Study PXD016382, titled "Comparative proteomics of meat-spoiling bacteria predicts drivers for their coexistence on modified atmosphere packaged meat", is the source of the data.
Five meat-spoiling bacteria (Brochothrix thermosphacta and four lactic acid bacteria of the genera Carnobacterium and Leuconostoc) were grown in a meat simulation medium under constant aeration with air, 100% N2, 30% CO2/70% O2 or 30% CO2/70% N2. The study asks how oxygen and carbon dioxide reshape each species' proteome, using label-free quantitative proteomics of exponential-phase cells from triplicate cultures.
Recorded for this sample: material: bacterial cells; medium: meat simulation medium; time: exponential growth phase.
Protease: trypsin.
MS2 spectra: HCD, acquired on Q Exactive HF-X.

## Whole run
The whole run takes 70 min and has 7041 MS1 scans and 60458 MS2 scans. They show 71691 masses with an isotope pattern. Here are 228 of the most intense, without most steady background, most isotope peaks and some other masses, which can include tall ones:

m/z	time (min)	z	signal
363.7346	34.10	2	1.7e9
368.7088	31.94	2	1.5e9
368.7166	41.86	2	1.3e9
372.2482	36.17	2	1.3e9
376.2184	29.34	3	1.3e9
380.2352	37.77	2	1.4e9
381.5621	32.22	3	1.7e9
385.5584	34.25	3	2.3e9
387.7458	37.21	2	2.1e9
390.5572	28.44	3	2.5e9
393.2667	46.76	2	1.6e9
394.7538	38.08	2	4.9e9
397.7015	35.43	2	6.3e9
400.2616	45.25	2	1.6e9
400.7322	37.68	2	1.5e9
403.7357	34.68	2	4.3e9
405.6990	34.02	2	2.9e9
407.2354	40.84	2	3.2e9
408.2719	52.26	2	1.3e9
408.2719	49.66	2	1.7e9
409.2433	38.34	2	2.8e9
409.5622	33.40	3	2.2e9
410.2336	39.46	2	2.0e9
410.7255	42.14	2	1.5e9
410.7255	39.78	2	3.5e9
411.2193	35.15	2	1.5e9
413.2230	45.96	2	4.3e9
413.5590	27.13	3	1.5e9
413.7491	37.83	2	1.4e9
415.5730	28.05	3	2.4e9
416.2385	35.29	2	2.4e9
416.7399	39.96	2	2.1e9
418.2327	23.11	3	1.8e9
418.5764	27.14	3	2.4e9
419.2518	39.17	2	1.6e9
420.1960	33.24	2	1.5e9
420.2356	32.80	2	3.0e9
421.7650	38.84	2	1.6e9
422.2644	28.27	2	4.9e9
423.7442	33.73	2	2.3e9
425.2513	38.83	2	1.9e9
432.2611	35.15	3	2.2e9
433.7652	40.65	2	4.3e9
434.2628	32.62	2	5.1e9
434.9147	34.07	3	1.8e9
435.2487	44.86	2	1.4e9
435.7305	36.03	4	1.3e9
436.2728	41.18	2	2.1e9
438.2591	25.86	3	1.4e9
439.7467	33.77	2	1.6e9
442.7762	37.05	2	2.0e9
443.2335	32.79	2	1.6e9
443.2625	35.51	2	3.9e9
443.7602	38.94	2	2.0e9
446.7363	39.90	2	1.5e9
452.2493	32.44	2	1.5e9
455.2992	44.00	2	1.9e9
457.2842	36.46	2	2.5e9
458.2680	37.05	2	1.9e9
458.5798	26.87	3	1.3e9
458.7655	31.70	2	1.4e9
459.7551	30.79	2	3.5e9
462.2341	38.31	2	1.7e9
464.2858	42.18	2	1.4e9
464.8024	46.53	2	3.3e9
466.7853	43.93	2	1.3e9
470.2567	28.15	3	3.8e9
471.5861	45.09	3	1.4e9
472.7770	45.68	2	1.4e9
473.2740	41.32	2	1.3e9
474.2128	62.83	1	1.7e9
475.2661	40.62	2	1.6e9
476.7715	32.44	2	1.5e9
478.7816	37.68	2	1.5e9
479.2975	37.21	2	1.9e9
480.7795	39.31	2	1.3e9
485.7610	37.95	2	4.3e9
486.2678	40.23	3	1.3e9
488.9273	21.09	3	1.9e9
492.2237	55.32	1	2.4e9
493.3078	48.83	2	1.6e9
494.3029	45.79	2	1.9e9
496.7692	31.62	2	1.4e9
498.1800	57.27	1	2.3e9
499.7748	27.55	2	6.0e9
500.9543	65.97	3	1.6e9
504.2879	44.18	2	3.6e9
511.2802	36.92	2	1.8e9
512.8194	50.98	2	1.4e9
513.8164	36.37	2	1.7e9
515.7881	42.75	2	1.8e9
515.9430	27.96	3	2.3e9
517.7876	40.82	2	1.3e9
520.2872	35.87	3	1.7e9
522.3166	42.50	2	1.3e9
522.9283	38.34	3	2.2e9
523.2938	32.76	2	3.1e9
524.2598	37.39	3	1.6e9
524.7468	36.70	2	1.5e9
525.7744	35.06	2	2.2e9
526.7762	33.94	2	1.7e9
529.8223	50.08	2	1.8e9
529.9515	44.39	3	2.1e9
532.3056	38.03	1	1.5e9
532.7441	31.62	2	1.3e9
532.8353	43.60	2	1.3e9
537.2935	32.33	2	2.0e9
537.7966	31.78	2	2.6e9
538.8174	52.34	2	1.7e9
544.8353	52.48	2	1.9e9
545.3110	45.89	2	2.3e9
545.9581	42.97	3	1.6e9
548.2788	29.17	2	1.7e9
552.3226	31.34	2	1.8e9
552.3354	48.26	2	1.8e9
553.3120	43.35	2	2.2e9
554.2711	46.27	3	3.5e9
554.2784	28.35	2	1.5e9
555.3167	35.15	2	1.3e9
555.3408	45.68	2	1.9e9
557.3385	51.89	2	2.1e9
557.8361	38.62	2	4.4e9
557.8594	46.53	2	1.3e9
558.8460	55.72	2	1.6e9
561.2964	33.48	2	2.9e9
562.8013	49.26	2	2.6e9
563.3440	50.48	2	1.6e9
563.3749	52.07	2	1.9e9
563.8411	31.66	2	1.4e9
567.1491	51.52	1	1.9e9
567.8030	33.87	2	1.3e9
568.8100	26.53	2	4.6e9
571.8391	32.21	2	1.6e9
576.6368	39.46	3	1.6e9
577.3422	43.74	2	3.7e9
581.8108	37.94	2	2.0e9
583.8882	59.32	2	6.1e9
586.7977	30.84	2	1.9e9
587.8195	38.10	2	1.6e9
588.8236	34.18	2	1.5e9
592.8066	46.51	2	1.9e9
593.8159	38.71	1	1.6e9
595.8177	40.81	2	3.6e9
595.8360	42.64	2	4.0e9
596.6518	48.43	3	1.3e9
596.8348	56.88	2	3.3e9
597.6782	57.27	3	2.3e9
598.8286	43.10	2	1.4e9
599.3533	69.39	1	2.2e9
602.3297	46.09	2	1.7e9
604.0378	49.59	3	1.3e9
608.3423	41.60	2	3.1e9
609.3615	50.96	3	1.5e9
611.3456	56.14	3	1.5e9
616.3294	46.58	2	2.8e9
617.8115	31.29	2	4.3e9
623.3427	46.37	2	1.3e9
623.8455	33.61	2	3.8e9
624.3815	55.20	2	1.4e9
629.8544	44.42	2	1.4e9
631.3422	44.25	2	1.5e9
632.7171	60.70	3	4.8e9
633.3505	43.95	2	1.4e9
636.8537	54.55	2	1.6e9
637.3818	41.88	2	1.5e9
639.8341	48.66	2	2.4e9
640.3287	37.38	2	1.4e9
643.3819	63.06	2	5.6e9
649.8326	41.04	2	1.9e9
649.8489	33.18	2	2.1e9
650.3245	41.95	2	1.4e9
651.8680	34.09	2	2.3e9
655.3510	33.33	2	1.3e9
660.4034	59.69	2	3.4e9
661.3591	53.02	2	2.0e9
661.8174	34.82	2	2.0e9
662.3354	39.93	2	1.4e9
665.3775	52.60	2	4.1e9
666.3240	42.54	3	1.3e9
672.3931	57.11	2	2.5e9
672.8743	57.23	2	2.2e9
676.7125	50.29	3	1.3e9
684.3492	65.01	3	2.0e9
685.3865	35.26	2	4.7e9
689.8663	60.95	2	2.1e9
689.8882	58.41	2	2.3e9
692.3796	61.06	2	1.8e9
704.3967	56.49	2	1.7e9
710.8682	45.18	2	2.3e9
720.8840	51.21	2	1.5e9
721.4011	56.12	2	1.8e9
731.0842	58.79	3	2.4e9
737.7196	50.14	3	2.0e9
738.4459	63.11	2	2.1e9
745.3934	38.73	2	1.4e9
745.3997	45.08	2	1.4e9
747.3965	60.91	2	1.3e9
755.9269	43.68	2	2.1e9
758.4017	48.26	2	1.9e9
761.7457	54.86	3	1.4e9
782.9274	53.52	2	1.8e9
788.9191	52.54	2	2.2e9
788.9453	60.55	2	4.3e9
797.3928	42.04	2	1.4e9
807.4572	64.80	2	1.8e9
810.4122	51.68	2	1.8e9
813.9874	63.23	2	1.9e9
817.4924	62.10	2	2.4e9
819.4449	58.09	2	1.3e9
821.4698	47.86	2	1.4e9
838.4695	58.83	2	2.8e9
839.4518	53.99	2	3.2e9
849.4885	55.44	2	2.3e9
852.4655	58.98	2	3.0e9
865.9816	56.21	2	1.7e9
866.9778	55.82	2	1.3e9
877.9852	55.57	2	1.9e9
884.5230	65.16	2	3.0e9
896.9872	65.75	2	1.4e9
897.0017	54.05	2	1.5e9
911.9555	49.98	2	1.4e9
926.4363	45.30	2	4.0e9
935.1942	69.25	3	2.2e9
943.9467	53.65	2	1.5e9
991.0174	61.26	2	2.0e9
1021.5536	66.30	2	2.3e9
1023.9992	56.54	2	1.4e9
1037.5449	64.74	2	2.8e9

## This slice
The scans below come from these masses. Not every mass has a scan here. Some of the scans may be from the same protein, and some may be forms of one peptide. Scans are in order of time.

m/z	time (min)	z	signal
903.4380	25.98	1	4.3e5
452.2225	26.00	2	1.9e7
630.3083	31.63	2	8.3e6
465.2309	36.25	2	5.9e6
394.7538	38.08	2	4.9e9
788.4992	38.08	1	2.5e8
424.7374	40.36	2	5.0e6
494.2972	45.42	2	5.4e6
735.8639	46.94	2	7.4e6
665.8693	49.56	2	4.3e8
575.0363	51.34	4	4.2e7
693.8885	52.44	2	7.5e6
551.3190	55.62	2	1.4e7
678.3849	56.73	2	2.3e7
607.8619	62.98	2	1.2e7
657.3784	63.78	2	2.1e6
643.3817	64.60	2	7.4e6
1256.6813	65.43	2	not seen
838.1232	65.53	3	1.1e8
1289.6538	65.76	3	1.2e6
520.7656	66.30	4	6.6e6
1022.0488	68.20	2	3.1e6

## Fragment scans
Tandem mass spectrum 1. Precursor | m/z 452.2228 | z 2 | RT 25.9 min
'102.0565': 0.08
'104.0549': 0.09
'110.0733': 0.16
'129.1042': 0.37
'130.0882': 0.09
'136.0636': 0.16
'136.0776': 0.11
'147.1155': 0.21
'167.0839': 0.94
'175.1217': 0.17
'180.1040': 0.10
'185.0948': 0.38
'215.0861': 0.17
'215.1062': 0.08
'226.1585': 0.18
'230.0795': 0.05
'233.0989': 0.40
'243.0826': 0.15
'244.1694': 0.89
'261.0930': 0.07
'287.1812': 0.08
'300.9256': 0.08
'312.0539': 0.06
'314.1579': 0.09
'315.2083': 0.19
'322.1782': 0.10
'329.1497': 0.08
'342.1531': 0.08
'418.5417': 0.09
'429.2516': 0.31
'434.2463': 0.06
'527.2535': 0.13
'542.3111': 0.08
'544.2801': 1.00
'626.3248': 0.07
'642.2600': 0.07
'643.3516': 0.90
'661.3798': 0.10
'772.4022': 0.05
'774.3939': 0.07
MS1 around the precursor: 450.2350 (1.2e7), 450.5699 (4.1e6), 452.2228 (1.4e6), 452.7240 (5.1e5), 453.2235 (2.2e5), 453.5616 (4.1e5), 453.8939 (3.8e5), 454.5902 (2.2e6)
Hits:
#1 EMVDNAPK (prob. 0.99)
Source protein: Large ribosomal subunit protein bL12 (rplL, A0A1D2L462)
Annotated peaks:
147.1155 → y1
244.1694 → y2
315.2083 → y3
429.2516 → y4
544.2801 → y5
643.3516 → y6
322.1782 → y6++
774.3939 → y7
261.0930 → b2
129.1042 → y1-H2O
130.0882 → y1-NH3
226.1585 → y2-H2O
527.2535 → y5-NH3
626.3248 → y6-NH3
243.0826 → b2-H2O
342.1531 → b3-H2O
642.2600 → b6-H2O
102.0565 → a1
233.0989 → a2
215.1062 → internal-VD
230.0795 → internal-DN
329.1497 → internal-VDN
104.0549 → immonium M

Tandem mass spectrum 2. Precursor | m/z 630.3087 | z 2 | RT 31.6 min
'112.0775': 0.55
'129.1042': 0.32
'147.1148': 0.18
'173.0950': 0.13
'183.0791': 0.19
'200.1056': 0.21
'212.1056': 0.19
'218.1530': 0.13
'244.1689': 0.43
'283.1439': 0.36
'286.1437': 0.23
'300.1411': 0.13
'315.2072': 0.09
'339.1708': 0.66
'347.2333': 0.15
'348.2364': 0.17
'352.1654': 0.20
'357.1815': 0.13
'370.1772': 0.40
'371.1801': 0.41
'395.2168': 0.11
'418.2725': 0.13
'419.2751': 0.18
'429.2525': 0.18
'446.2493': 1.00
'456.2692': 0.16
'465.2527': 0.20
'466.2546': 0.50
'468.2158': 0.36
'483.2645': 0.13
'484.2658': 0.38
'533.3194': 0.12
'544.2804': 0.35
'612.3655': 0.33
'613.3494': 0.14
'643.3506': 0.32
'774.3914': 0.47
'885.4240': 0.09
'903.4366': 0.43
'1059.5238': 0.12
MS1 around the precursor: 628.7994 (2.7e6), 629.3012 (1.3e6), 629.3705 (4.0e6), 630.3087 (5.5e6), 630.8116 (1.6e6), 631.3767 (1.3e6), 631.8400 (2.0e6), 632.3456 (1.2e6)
Compared with scan 1, the neutral mass is about 356.17 Da heavier. Shared peaks include scan 1's y1, y2, y3, y4, y5, y6 and y7.
Hits:
#1 EAK(fo)EMVDNAPK (prob. 0.90)
Source protein: Large ribosomal subunit protein bL12 (rplL, A0A1D2L462)
Annotated peaks:
147.1148 → y1
244.1689 → y2
315.2072 → y3
429.2525 → y4
544.2804 → y5
643.3506 → y6
774.3914 → y7
903.4366 → y8
1059.5238 → y9
357.1815 → b3
129.1042 → y1-H2O
885.4240 → y8-H2O
183.0791 → b2-H2O
339.1708 → b3-H2O
468.2158 → b4-H2O
173.0950 → a2
283.1439 → internal-NAP

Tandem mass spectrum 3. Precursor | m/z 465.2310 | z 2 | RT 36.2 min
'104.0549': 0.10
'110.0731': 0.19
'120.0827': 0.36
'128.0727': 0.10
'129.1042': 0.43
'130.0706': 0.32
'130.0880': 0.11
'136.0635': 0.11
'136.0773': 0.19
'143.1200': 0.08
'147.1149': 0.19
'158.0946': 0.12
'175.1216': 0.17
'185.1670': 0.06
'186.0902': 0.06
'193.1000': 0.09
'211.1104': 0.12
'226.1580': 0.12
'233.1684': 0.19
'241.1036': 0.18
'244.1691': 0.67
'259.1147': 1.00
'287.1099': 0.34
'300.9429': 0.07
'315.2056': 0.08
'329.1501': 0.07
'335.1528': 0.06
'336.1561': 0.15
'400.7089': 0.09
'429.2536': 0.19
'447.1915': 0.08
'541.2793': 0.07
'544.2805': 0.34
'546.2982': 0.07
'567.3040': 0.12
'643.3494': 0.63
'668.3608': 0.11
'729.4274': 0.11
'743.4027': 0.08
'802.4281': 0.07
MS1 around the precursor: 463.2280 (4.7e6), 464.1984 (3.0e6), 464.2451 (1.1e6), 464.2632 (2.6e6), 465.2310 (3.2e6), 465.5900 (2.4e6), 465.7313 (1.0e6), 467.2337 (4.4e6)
Compared with scan 1, the neutral mass is about 26.02 Da heavier. The peaks in common include scan 1's y1, y2, y3, y4, y5 and y6. Moved by the same mass: that scan's b2 to 287.1099.
Hits:
#1 (+26)-EMVDNAPK (prob. 0.85)
Source protein: Large ribosomal subunit protein bL12 (rplL, A0A1D2L462)
Annotated peaks:
147.1149 → y1
244.1691 → y2
315.2056 → y3
429.2536 → y4
544.2805 → y5
643.3494 → y6
287.1099 → b2
129.1042 → y1-H2O
130.0880 → y1-NH3
226.1580 → y2-H2O
128.0727 → a1
259.1147 → a2
158.0946 → internal-NA-CO
186.0902 → internal-NA
329.1501 → internal-VDN
104.0549 → immonium M

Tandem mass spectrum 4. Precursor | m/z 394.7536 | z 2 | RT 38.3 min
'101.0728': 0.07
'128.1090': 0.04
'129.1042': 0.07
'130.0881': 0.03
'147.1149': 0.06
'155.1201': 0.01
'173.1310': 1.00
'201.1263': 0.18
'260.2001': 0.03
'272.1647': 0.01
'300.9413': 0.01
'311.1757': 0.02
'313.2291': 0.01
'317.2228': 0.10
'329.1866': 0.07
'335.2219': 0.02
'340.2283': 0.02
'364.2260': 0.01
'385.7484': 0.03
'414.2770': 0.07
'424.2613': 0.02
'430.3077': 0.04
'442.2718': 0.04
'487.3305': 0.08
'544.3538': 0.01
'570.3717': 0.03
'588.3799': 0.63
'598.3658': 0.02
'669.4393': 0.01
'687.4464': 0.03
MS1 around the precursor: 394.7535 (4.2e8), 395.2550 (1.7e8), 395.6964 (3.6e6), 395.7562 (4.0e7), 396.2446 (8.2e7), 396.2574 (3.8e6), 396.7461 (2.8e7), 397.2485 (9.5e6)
Hits:
#1 TVTGLGLK (prob. 0.99)
Source protein: Large ribosomal subunit protein bL12 (rplL, A0A1D2L462)
Annotated peaks:
147.1149 → y1
260.2001 → y2
317.2228 → y3
430.3077 → y4
487.3305 → y5
588.3799 → y6
687.4464 → y7
201.1263 → b2
129.1042 → y1-H2O
130.0881 → y1-NH3
570.3717 → y6-H2O
669.4393 → y7-H2O
335.2219 → y7-H2O++
173.1310 → a2
385.7484 → precursor-H2O++
272.1647 → internal-TGL
329.1866 → internal-TGLG

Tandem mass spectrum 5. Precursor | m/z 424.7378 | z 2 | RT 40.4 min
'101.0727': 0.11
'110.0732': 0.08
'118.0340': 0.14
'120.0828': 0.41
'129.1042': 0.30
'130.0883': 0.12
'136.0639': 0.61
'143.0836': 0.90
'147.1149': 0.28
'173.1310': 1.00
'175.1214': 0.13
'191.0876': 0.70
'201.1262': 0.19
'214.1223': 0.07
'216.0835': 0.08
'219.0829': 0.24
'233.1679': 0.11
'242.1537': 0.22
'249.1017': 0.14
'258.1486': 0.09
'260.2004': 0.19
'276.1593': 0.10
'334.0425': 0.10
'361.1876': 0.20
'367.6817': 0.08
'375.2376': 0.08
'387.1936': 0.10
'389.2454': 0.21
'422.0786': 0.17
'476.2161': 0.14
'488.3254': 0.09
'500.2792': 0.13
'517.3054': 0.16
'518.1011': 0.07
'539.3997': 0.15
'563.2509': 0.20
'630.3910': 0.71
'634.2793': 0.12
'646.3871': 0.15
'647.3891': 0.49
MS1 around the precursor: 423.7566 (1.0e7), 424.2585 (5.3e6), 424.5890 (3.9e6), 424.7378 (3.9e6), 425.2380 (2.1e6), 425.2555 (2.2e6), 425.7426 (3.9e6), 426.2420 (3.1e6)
Hits:
#1 SMLQLEK (prob. 0.99)
Source protein: Insulinase family protein (CNY62_00030, A0A1D2LYC4)
Annotated peaks:
147.1149 → y1
276.1593 → y2
389.2454 → y3
517.3054 → y4
630.3910 → y5
219.0829 → b2
129.1042 → y1-H2O
130.0883 → y1-NH3
258.1486 → y2-H2O
500.2792 → y4-NH3
191.0876 → a2
101.0727 → immonium Q

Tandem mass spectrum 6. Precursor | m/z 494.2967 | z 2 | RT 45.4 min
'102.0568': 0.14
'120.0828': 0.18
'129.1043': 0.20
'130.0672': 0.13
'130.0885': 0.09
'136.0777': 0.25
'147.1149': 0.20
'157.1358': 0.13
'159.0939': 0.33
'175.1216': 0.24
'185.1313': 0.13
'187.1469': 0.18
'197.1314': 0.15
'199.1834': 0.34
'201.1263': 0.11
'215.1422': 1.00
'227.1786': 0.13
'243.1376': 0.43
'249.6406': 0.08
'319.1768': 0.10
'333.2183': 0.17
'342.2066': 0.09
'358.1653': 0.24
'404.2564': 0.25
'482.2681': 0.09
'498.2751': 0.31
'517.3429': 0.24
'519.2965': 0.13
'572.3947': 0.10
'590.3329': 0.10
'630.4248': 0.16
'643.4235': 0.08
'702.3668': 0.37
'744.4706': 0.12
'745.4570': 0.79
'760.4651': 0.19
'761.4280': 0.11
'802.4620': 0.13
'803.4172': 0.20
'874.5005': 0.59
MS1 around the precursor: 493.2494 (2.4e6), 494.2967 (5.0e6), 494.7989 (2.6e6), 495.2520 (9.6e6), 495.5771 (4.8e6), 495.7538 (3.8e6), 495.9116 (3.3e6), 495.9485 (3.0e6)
Hits:
#1 IEDIIASVK (prob. 0.99)
Source protein: Large ribosomal subunit protein bL12 (rplL, A0A1D2L462)
Annotated peaks:
147.1149 → y1
333.2183 → y3
404.2564 → y4
517.3429 → y5
630.4248 → y6
745.4570 → y7
874.5005 → y8
243.1376 → b2
358.1653 → b3
129.1043 → y1-H2O
130.0885 → y1-NH3
215.1422 → a2
157.1358 → internal-IA-CO
185.1313 → internal-IA
199.1834 → internal-II-CO
227.1786 → internal-II
342.2066 → internal-DII
102.0568 → immonium E

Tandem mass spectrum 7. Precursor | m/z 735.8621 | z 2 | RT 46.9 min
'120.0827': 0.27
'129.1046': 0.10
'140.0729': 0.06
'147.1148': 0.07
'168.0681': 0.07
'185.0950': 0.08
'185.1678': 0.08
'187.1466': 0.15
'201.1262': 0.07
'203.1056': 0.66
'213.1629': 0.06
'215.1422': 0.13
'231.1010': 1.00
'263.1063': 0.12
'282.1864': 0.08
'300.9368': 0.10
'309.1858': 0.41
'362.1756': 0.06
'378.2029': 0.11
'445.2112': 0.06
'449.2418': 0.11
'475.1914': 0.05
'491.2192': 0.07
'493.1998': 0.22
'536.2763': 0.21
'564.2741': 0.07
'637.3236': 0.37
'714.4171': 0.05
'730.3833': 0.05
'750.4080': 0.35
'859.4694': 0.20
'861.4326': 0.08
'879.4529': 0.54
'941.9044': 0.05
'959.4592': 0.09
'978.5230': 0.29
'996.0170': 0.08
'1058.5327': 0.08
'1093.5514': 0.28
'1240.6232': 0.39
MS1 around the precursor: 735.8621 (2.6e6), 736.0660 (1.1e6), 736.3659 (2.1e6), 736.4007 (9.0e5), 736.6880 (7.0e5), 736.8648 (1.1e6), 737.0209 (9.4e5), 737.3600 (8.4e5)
Hits:
#1 TEFDVELTSAGSSK (prob. 0.99)
Source protein: Large ribosomal subunit protein bL12 (rplL, A0A1D2L462)
Annotated peaks:
147.1148 → y1
378.2029 → y4
449.2418 → y5
536.2763 → y6
637.3236 → y7
750.4080 → y8
879.4529 → y9
978.5230 → y10
1093.5514 → y11
1240.6232 → y12
231.1010 → b2
493.1998 → b4
129.1046 → y1-H2O
475.1914 → b4-H2O
203.1056 → a2
187.1466 → internal-LT-CO
215.1422 → internal-LT
263.1063 → internal-FD
362.1756 → internal-FDV
491.2192 → internal-EFDV
120.0827 → immonium F

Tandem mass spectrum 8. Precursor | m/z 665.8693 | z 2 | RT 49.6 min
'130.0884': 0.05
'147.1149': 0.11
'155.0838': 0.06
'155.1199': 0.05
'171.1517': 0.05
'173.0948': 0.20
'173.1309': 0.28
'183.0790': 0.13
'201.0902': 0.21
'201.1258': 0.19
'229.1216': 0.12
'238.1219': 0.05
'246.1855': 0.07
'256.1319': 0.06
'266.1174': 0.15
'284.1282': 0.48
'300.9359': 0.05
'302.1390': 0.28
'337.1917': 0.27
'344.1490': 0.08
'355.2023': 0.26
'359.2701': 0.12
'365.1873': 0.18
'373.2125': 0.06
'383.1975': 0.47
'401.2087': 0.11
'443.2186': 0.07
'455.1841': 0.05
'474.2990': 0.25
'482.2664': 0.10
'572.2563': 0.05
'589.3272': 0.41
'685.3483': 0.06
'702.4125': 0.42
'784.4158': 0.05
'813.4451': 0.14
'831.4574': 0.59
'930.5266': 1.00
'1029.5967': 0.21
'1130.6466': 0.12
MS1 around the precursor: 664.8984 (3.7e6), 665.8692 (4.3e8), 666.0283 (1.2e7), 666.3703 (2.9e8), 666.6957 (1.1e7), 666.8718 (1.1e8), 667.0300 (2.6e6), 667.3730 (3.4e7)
Hits:
#1 EATVVELN(deam)DLVK (prob. 0.99)
Source protein: Large ribosomal subunit protein bL12 (rplL, A0A1D2L462)
Annotated peaks:
147.1149 → y1
246.1855 → y2
359.2701 → y3
474.2990 → y4
589.3272 → y5
702.4125 → y6
831.4574 → y7
930.5266 → y8
1029.5967 → y9
1130.6466 → y10
201.0902 → b2
302.1390 → b3
401.2087 → b4
130.0884 → y1-NH3
813.4451 → y7-H2O
183.0790 → b2-H2O
284.1282 → b3-H2O
383.1975 → b4-H2O
482.2664 → b5-H2O
173.0948 → a2
373.2125 → a4
173.1309 → internal-TV-CO
201.1258 → internal-TV
229.1216 → internal-VE
344.1490 → internal-LN(deam)D
443.2186 → internal-N(deam)DLV

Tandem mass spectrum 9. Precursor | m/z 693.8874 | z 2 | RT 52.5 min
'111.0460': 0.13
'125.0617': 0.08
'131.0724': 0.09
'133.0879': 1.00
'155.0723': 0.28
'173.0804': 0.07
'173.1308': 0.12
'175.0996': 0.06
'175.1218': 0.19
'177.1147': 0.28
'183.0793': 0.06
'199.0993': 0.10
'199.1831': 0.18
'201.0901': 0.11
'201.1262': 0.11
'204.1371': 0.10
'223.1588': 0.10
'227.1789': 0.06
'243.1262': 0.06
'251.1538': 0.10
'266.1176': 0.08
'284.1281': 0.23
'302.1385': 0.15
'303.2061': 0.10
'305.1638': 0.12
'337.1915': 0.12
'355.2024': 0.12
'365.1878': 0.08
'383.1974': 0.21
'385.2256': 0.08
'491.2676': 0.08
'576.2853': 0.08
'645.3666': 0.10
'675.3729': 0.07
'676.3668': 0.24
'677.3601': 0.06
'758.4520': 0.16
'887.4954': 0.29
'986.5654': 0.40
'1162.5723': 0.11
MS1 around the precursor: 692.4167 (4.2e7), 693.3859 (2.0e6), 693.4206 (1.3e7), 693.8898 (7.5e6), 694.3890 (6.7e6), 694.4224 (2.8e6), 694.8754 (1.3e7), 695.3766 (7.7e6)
Hits: not identified

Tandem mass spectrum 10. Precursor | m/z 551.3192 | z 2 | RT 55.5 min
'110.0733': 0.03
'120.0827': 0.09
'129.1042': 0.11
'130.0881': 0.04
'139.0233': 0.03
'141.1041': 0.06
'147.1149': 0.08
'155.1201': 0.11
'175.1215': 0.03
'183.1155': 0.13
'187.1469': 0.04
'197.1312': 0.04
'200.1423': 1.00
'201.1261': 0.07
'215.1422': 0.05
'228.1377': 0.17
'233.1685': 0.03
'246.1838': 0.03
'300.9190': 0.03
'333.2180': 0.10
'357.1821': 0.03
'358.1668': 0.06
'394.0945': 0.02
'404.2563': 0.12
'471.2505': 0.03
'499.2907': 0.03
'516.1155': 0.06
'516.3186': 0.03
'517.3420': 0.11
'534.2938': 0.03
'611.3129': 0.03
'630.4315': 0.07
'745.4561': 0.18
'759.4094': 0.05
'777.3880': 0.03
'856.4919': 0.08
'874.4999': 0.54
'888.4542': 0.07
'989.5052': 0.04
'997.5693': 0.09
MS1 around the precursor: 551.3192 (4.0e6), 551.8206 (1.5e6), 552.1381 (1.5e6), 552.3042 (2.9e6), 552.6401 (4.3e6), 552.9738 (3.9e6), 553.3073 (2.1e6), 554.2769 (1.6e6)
Relative to scan 6, the neutral mass is about 114.05 Da heavier. Shared peaks include scan 6's y1, y3, y4, y5, y6, y7 and y8. Moved by the same mass: that scan's b2 to 357.1821 (b3 here).
Hits:
#1 NIEDIIASVK (prob. 0.99)
Source protein: Large ribosomal subunit protein bL12 (rplL, A0A1D2L462)
Annotated peaks:
147.1149 → y1
246.1838 → y2
333.2180 → y3
404.2563 → y4
517.3420 → y5
630.4315 → y6
745.4561 → y7
874.4999 → y8
228.1377 → b2
357.1821 → b3
129.1042 → y1-H2O
130.0881 → y1-NH3
856.4919 → y8-H2O
200.1423 → a2
358.1668 → internal-IED
471.2505 → internal-IEDI

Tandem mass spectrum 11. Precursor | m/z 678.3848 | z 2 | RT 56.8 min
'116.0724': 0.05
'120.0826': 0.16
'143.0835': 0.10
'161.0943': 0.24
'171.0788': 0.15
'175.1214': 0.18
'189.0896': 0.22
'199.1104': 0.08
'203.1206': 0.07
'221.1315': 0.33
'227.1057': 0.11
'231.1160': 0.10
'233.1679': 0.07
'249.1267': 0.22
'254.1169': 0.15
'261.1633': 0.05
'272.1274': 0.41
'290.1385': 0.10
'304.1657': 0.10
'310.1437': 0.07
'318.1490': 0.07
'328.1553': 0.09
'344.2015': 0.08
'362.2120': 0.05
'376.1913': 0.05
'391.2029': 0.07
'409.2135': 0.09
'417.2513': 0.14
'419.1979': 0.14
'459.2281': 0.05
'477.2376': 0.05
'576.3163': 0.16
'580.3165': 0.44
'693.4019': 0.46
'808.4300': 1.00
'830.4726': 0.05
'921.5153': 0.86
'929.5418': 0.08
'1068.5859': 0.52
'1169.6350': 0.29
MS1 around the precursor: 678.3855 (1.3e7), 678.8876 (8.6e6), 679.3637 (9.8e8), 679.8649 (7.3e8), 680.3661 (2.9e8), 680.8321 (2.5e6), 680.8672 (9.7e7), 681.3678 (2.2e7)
Hits:
#1 (+26)-EATVVELNDLVK (prob. 0.30)
Source protein: Large ribosomal subunit protein bL12 (rplL, A0A1D2L462), if the peptide is right
Annotated peaks:
830.4726 → y7
929.5418 → y8
227.1057 → b2
328.1553 → b3
310.1437 → b3-H2O
409.2135 → b4-H2O
199.1104 → a2

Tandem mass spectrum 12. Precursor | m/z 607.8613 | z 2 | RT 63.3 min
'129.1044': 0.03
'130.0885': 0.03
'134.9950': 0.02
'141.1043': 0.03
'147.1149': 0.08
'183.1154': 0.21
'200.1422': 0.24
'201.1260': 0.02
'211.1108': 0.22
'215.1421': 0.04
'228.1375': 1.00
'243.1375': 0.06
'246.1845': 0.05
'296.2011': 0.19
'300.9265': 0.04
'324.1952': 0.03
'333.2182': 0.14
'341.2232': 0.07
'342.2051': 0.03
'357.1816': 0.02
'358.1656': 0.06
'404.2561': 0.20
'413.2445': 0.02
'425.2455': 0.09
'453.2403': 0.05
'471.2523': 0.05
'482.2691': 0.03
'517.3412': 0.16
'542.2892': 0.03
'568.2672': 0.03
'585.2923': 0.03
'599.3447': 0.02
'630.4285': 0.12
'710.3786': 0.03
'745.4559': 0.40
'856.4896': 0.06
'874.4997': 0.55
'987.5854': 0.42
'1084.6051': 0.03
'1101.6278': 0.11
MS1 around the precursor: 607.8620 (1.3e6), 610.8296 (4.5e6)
Relative to scan 10, the neutral mass is about 113.08 Da heavier. Shared peaks include scan 10's y1, y2, y3, y4, y5, y6, y7 and y8. Moved by the same mass: scan 10's b2 to 341.2232 (b3 here).
Hits:
#1 LNIEDIIASVK (prob. 0.99)
Source protein: Large ribosomal subunit protein bL12 (rplL, A0A1D2L462)
Annotated peaks:
147.1149 → y1
246.1845 → y2
333.2182 → y3
404.2561 → y4
517.3412 → y5
630.4285 → y6
745.4559 → y7
874.4997 → y8
987.5854 → y9
1101.6278 → y10
228.1375 → b2
341.2232 → b3
585.2923 → b5
129.1044 → y1-H2O
130.0885 → y1-NH3
856.4896 → y8-H2O
1084.6051 → y10-NH3
211.1108 → b2-NH3
324.1952 → b3-NH3
453.2403 → b4-NH3
568.2672 → b5-NH3
200.1422 → a2
599.3447 → precursor-NH3++
215.1421 → internal-IE-CO
243.1375 → internal-IE
342.2051 → internal-DII
357.1816 → internal-NIE
358.1656 → internal-IED
413.2445 → internal-DIIA
471.2523 → internal-IEDI

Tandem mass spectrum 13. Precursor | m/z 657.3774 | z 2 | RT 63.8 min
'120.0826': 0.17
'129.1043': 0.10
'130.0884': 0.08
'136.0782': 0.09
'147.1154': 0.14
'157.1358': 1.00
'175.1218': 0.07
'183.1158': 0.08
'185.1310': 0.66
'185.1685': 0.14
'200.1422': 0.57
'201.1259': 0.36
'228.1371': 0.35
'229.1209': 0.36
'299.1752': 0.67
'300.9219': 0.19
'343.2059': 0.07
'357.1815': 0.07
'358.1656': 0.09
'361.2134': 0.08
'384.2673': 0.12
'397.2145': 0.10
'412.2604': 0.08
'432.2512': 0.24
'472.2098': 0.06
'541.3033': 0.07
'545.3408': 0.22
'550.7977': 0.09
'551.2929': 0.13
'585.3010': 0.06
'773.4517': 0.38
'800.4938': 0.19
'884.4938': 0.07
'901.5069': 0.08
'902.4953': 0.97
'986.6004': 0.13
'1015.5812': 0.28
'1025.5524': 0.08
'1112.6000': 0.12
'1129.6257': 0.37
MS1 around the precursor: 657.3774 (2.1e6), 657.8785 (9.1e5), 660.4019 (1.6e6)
Hits:
#1 ALNIEDIIAS(fo)VK (prob. 0.90)
Source protein: Large ribosomal subunit protein bL12 (rplL, A0A1D2L462)
Annotated peaks:
147.1154 → y1
361.2134 → y3
432.2512 → y4
545.3408 → y5
773.4517 → y7
902.4953 → y8
1015.5812 → y9
1129.6257 → y10
185.1310 → b2
299.1752 → b3
412.2604 → b4
541.3033 → b5
129.1043 → y1-H2O
130.0884 → y1-NH3
343.2059 → y3-H2O
1112.6000 → y10-NH3
157.1358 → a2
384.2673 → a4
200.1422 → internal-LN-CO
201.1259 → internal-DI-CO
228.1371 → internal-LN
229.1209 → internal-DI
357.1815 → internal-NIE
358.1656 → internal-IED
472.2098 → internal-NIED

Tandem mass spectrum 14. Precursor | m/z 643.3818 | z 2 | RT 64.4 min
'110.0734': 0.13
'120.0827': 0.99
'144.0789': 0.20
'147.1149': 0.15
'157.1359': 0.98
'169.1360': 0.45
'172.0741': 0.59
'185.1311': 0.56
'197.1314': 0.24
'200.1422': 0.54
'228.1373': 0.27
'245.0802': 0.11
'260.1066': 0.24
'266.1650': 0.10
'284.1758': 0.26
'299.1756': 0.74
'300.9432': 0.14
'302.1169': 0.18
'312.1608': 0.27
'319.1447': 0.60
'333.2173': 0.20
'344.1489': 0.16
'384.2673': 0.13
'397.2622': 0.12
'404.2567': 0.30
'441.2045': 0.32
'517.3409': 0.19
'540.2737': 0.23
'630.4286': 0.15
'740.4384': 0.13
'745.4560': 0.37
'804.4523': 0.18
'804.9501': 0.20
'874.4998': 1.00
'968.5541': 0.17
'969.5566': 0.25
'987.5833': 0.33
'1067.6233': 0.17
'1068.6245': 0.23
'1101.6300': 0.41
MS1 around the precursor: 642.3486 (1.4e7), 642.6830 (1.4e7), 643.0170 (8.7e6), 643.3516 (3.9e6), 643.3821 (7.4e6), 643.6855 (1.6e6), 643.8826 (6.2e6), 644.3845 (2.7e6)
Against scan 13, the neutral mass is about 27.99 Da lighter. The peaks in common include scan 13's b2, b3 and y1. Moved by the same mass: scan 13's y3 to 333.2173, y4 to 404.2567, y5 to 517.3409, y7 to 745.4560, y8 to 874.4998.
Hits:
#1 ALNIEDIIASVK (prob. 0.99)
Source protein: Large ribosomal subunit protein bL12 (rplL, A0A1D2L462)
Annotated peaks:
147.1149 → y1
333.2173 → y3
404.2567 → y4
517.3409 → y5
630.4286 → y6
745.4560 → y7
874.4998 → y8
987.5833 → y9
1101.6300 → y10
185.1311 → b2
299.1756 → b3
157.1359 → a2
200.1422 → internal-LN-CO
228.1373 → internal-LN
245.0802 → internal-ED
Looks chimeric with: NGFPVDEVVDLTEILHK, 3+, precursor 642.35. Ions: b2 172.0741, y2 284.1758, b3 319.1447, y3 397.2622, y6 740.4384, y8 968.5541, y9 1067.6233

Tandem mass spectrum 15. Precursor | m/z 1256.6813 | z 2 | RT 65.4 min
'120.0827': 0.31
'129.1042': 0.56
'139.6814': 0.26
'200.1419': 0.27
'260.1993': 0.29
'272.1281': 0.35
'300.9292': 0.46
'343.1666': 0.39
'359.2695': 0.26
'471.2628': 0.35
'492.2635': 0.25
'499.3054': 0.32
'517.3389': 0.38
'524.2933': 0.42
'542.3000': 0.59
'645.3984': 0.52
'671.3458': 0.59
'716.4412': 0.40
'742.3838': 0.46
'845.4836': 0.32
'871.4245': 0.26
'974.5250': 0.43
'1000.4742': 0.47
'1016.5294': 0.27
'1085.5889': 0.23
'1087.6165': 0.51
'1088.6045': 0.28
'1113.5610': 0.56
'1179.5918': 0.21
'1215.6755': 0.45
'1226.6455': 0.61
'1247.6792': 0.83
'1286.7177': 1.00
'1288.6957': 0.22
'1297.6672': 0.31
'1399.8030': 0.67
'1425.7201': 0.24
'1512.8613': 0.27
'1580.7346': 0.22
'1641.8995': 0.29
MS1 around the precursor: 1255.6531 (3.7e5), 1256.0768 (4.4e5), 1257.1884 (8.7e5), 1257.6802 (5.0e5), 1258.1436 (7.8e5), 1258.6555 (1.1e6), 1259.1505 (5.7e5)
Hits:
#1 EAAAKAEAEEILAQLEEAGASAVIK (prob. 0.98)
Source protein: Large ribosomal subunit protein bL12 (rplL, A0A1D2L462)
Annotated peaks:
260.1993 → y2
359.2695 → y3
517.3389 → y5
645.3984 → y7
716.4412 → y8
845.4836 → y9
974.5250 → y10
1087.6165 → y11
1215.6755 → y12
1286.7177 → y13
1399.8030 → y14
1512.8613 → y15
1641.8995 → y16
1085.5889 → y21++
272.1281 → b3
343.1666 → b4
471.2628 → b5
542.3000 → b6
671.3458 → b7
742.3838 → b8
871.4245 → b9
1000.4742 → b10
1113.5610 → b11
1226.6455 → b12
1297.6672 → b13
1425.7201 → b14
129.1042 → y1-H2O
524.2933 → b6-H2O
1247.6792 → precursor-H2O++
200.1419 → internal-AK

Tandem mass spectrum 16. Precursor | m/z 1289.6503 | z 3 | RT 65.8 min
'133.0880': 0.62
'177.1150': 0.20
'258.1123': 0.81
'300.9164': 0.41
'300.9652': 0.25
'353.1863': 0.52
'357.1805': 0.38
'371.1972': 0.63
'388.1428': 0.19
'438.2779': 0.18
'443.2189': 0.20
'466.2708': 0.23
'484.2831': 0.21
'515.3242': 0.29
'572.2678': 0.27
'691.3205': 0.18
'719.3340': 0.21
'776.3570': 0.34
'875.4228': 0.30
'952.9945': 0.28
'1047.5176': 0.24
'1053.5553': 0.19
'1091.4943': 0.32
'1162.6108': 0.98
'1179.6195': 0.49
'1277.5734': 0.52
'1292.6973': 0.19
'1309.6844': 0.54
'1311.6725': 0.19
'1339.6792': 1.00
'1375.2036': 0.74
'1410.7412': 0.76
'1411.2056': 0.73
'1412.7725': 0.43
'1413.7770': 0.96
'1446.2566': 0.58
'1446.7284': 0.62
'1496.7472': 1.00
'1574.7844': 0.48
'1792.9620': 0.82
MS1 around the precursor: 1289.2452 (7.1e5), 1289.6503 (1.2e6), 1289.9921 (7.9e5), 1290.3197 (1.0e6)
Hits:
#1 AIEEEFGVTAAAPVAAAAAGAAAEEKTEFDVELTSAGSSK (prob. 0.60)
Source protein: Large ribosomal subunit protein bL12 (rplL, A0A1D2L462), if the peptide is right
Annotated peaks:
1339.6792 → y28++
1375.2036 → y29++
1410.7412 → y30++
1446.2566 → y31++
1496.7472 → y32++
1574.7844 → y34++
443.2189 → b4
572.2678 → b5
719.3340 → b6
776.3570 → b7
875.4228 → b8
1047.5176 → b10
388.1428 → internal-EEE

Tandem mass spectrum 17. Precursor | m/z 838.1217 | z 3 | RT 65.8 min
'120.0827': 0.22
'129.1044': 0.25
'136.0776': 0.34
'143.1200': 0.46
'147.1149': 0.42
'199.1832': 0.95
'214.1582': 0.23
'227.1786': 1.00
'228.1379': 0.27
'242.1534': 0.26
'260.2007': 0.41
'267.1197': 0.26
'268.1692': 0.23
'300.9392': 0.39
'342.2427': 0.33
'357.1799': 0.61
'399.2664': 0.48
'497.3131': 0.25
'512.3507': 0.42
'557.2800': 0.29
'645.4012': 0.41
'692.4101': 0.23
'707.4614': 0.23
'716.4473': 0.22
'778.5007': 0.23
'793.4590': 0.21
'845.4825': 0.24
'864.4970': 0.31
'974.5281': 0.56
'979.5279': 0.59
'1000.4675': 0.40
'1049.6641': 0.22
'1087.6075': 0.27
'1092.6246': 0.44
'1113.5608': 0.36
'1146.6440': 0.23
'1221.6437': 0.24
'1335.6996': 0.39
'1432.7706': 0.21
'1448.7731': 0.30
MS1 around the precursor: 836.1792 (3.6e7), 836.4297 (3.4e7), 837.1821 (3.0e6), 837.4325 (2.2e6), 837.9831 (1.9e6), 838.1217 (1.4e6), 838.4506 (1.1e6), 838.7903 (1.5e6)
The same neutral mass as scan 15, in a different charge state and at about the same time. Shared peaks include scan 15's b10, b11, y2, y7, y8, y9, y10 and y11.
Hits:
#1 EAAAKAEAEEILAQLEEAGASAVIK (prob. 0.90)
Source protein: Large ribosomal subunit protein bL12 (rplL, A0A1D2L462)
Annotated peaks:
147.1149 → y1
260.2007 → y2
645.4012 → y7
716.4473 → y8
845.4825 → y9
974.5281 → y10
1087.6075 → y11
1000.4675 → b10
1113.5608 → b11
557.2800 → b11++
129.1044 → y1-H2O
342.2427 → y3-NH3
Looks chimeric with: LILNELDATGLFDLK, 2+, precursor 837.98. Ions: b2 227.1786, y6 692.4101, y7 793.4590, y8 864.4970, y9 979.5279, y11 1221.6437, y12 1335.6996, y13 1448.7731

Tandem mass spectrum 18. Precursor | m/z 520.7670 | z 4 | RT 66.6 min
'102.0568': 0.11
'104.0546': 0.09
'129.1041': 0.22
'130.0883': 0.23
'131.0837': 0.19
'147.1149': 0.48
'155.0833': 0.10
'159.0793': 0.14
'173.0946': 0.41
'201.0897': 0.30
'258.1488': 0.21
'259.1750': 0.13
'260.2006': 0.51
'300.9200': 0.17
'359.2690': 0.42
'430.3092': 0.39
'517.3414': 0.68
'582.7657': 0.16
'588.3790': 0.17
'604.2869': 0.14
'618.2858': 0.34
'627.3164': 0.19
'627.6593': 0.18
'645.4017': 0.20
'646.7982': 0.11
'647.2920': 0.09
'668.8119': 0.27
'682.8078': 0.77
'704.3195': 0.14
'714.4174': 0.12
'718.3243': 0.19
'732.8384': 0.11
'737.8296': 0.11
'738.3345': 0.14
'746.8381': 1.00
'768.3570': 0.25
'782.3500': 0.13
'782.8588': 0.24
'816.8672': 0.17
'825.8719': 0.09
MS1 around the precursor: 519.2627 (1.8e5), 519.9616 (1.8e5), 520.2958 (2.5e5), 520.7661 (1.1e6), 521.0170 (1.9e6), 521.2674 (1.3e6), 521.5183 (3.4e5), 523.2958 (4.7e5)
Hits:
#1 AEAEEILAQLEEAGASAVIK with a calcium ion in place of two protons (+37.947 Da) (unlocalised) (prob. 0.40)
Source protein: Large ribosomal subunit protein bL12 (rplL, A0A1D2L462), if the peptide is right
Annotated peaks:
147.1149 → y1
260.2006 → y2
359.2690 → y3
430.3092 → y4
517.3414 → y5
259.1750 → y5++
588.3790 → y6
645.4017 → y7
627.3164 → y12++
201.0897 → b2
129.1041 → y1-H2O
130.0883 → y1-NH3
173.0946 → a2
131.0837 → internal-AS-CO
159.0793 → internal-AS
258.1488 → internal-SAV
102.0568 → immonium E

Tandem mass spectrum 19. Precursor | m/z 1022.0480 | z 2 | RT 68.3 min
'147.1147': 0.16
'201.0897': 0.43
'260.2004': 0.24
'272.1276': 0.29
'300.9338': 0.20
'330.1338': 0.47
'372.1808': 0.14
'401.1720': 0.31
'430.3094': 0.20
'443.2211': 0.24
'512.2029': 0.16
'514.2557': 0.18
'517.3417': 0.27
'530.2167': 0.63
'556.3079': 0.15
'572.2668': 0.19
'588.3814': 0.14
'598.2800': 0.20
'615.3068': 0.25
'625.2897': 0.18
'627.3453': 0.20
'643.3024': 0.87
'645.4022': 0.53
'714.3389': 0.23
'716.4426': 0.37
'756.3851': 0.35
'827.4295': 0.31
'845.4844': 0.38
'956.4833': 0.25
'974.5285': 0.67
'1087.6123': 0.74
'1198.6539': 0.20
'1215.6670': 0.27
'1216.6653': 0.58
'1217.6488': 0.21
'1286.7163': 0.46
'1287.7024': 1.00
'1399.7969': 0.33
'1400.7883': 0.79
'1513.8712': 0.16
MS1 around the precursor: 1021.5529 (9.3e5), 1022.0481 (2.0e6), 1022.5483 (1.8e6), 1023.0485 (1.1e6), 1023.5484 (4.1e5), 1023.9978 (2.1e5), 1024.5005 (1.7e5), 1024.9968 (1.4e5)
Against scan 17, the neutral mass is about 469.26 Da lighter. The peaks in common include that scan's y1, y2, y7, y8, y9, y10 and y11.
Hits:
#1 AEAEEILAQ(deam)LEEAGASAVIK (prob. 0.90)
#2 AEAEEILAQLEEAGASAVIK with an M+1 precursor (prob. 0.10)
Deamidation and a 13C precursor both add about 1 Da.
Source protein: Large ribosomal subunit protein bL12 (rplL, A0A1D2L462)
Annotated peaks under the best match:
147.1147 → y1
260.2004 → y2
430.3094 → y4
517.3417 → y5
588.3814 → y6
645.4022 → y7
716.4426 → y8
845.4844 → y9
974.5285 → y10
1087.6123 → y11
1216.6653 → y12
1287.7024 → y13
1400.7883 → y14
1513.8712 → y15
201.0897 → b2
272.1276 → b3
401.1720 → b4
530.2167 → b5
643.3024 → b6
756.3851 → b7
827.4295 → b8
1198.6539 → y12-H2O
512.2029 → b5-H2O
625.2897 → b6-H2O
615.3068 → a6
330.1338 → internal-EAE
372.1808 → internal-EEI
443.2211 → internal-AEEI

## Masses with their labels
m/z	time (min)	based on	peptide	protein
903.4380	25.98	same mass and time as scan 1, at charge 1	EMVDNAPK	rplL
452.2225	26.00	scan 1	EMVDNAPK	rplL
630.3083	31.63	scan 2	EAK(fo)EMVDNAPK	rplL
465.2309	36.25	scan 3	(+26)-EMVDNAPK	rplL
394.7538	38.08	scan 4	TVTGLGLK	rplL
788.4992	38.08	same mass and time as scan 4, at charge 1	TVTGLGLK	rplL
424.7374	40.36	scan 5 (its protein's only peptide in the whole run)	SMLQLEK	Insulinase family protein (A0A1D2LYC4) (rests on one peptide)
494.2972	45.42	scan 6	IEDIIASVK	rplL
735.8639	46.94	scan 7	TEFDVELTSAGSSK	rplL
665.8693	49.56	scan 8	EATVVELN(deam)DLVK	rplL
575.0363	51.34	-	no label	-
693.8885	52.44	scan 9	no label	-
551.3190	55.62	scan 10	NIEDIIASVK	rplL
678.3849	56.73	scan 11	(+26)-EATVVELNDLVK (only a guess)	rplL, if the peptide is right
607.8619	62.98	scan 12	LNIEDIIASVK	rplL
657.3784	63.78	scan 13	ALNIEDIIAS(fo)VK	rplL
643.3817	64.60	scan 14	ALNIEDIIASVK	rplL
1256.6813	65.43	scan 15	EAAAKAEAEEILAQLEEAGASAVIK	rplL
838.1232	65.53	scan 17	EAAAKAEAEEILAQLEEAGASAVIK	rplL
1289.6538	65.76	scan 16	AIEEEFGVTAAAPVAAAAAGAAAEEKTEFDVELTSAGSSK (uncertain)	rplL, if the peptide is right
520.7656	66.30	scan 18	AEAEEILAQLEEAGASAVIK and a calcium ion in place of two protons (+37.947 Da), position not fixed by the fragments (only a guess)	rplL, if the peptide is right
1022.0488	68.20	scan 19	AEAEEILAQ(deam)LEEAGASAVIK	rplL

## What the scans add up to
- Scans 1, 2, 3, 4, 6, 7, 8, 10, 12, 13, 14, 15, 17 and 19: 11 peptides of Large ribosomal subunit protein bL12 (rplL, A0A1D2L462). These scans cover residues 2-25, 52-65, 74-92 and 96-120 of its 120 residues. Scans 11, 16 and 18 may belong here too.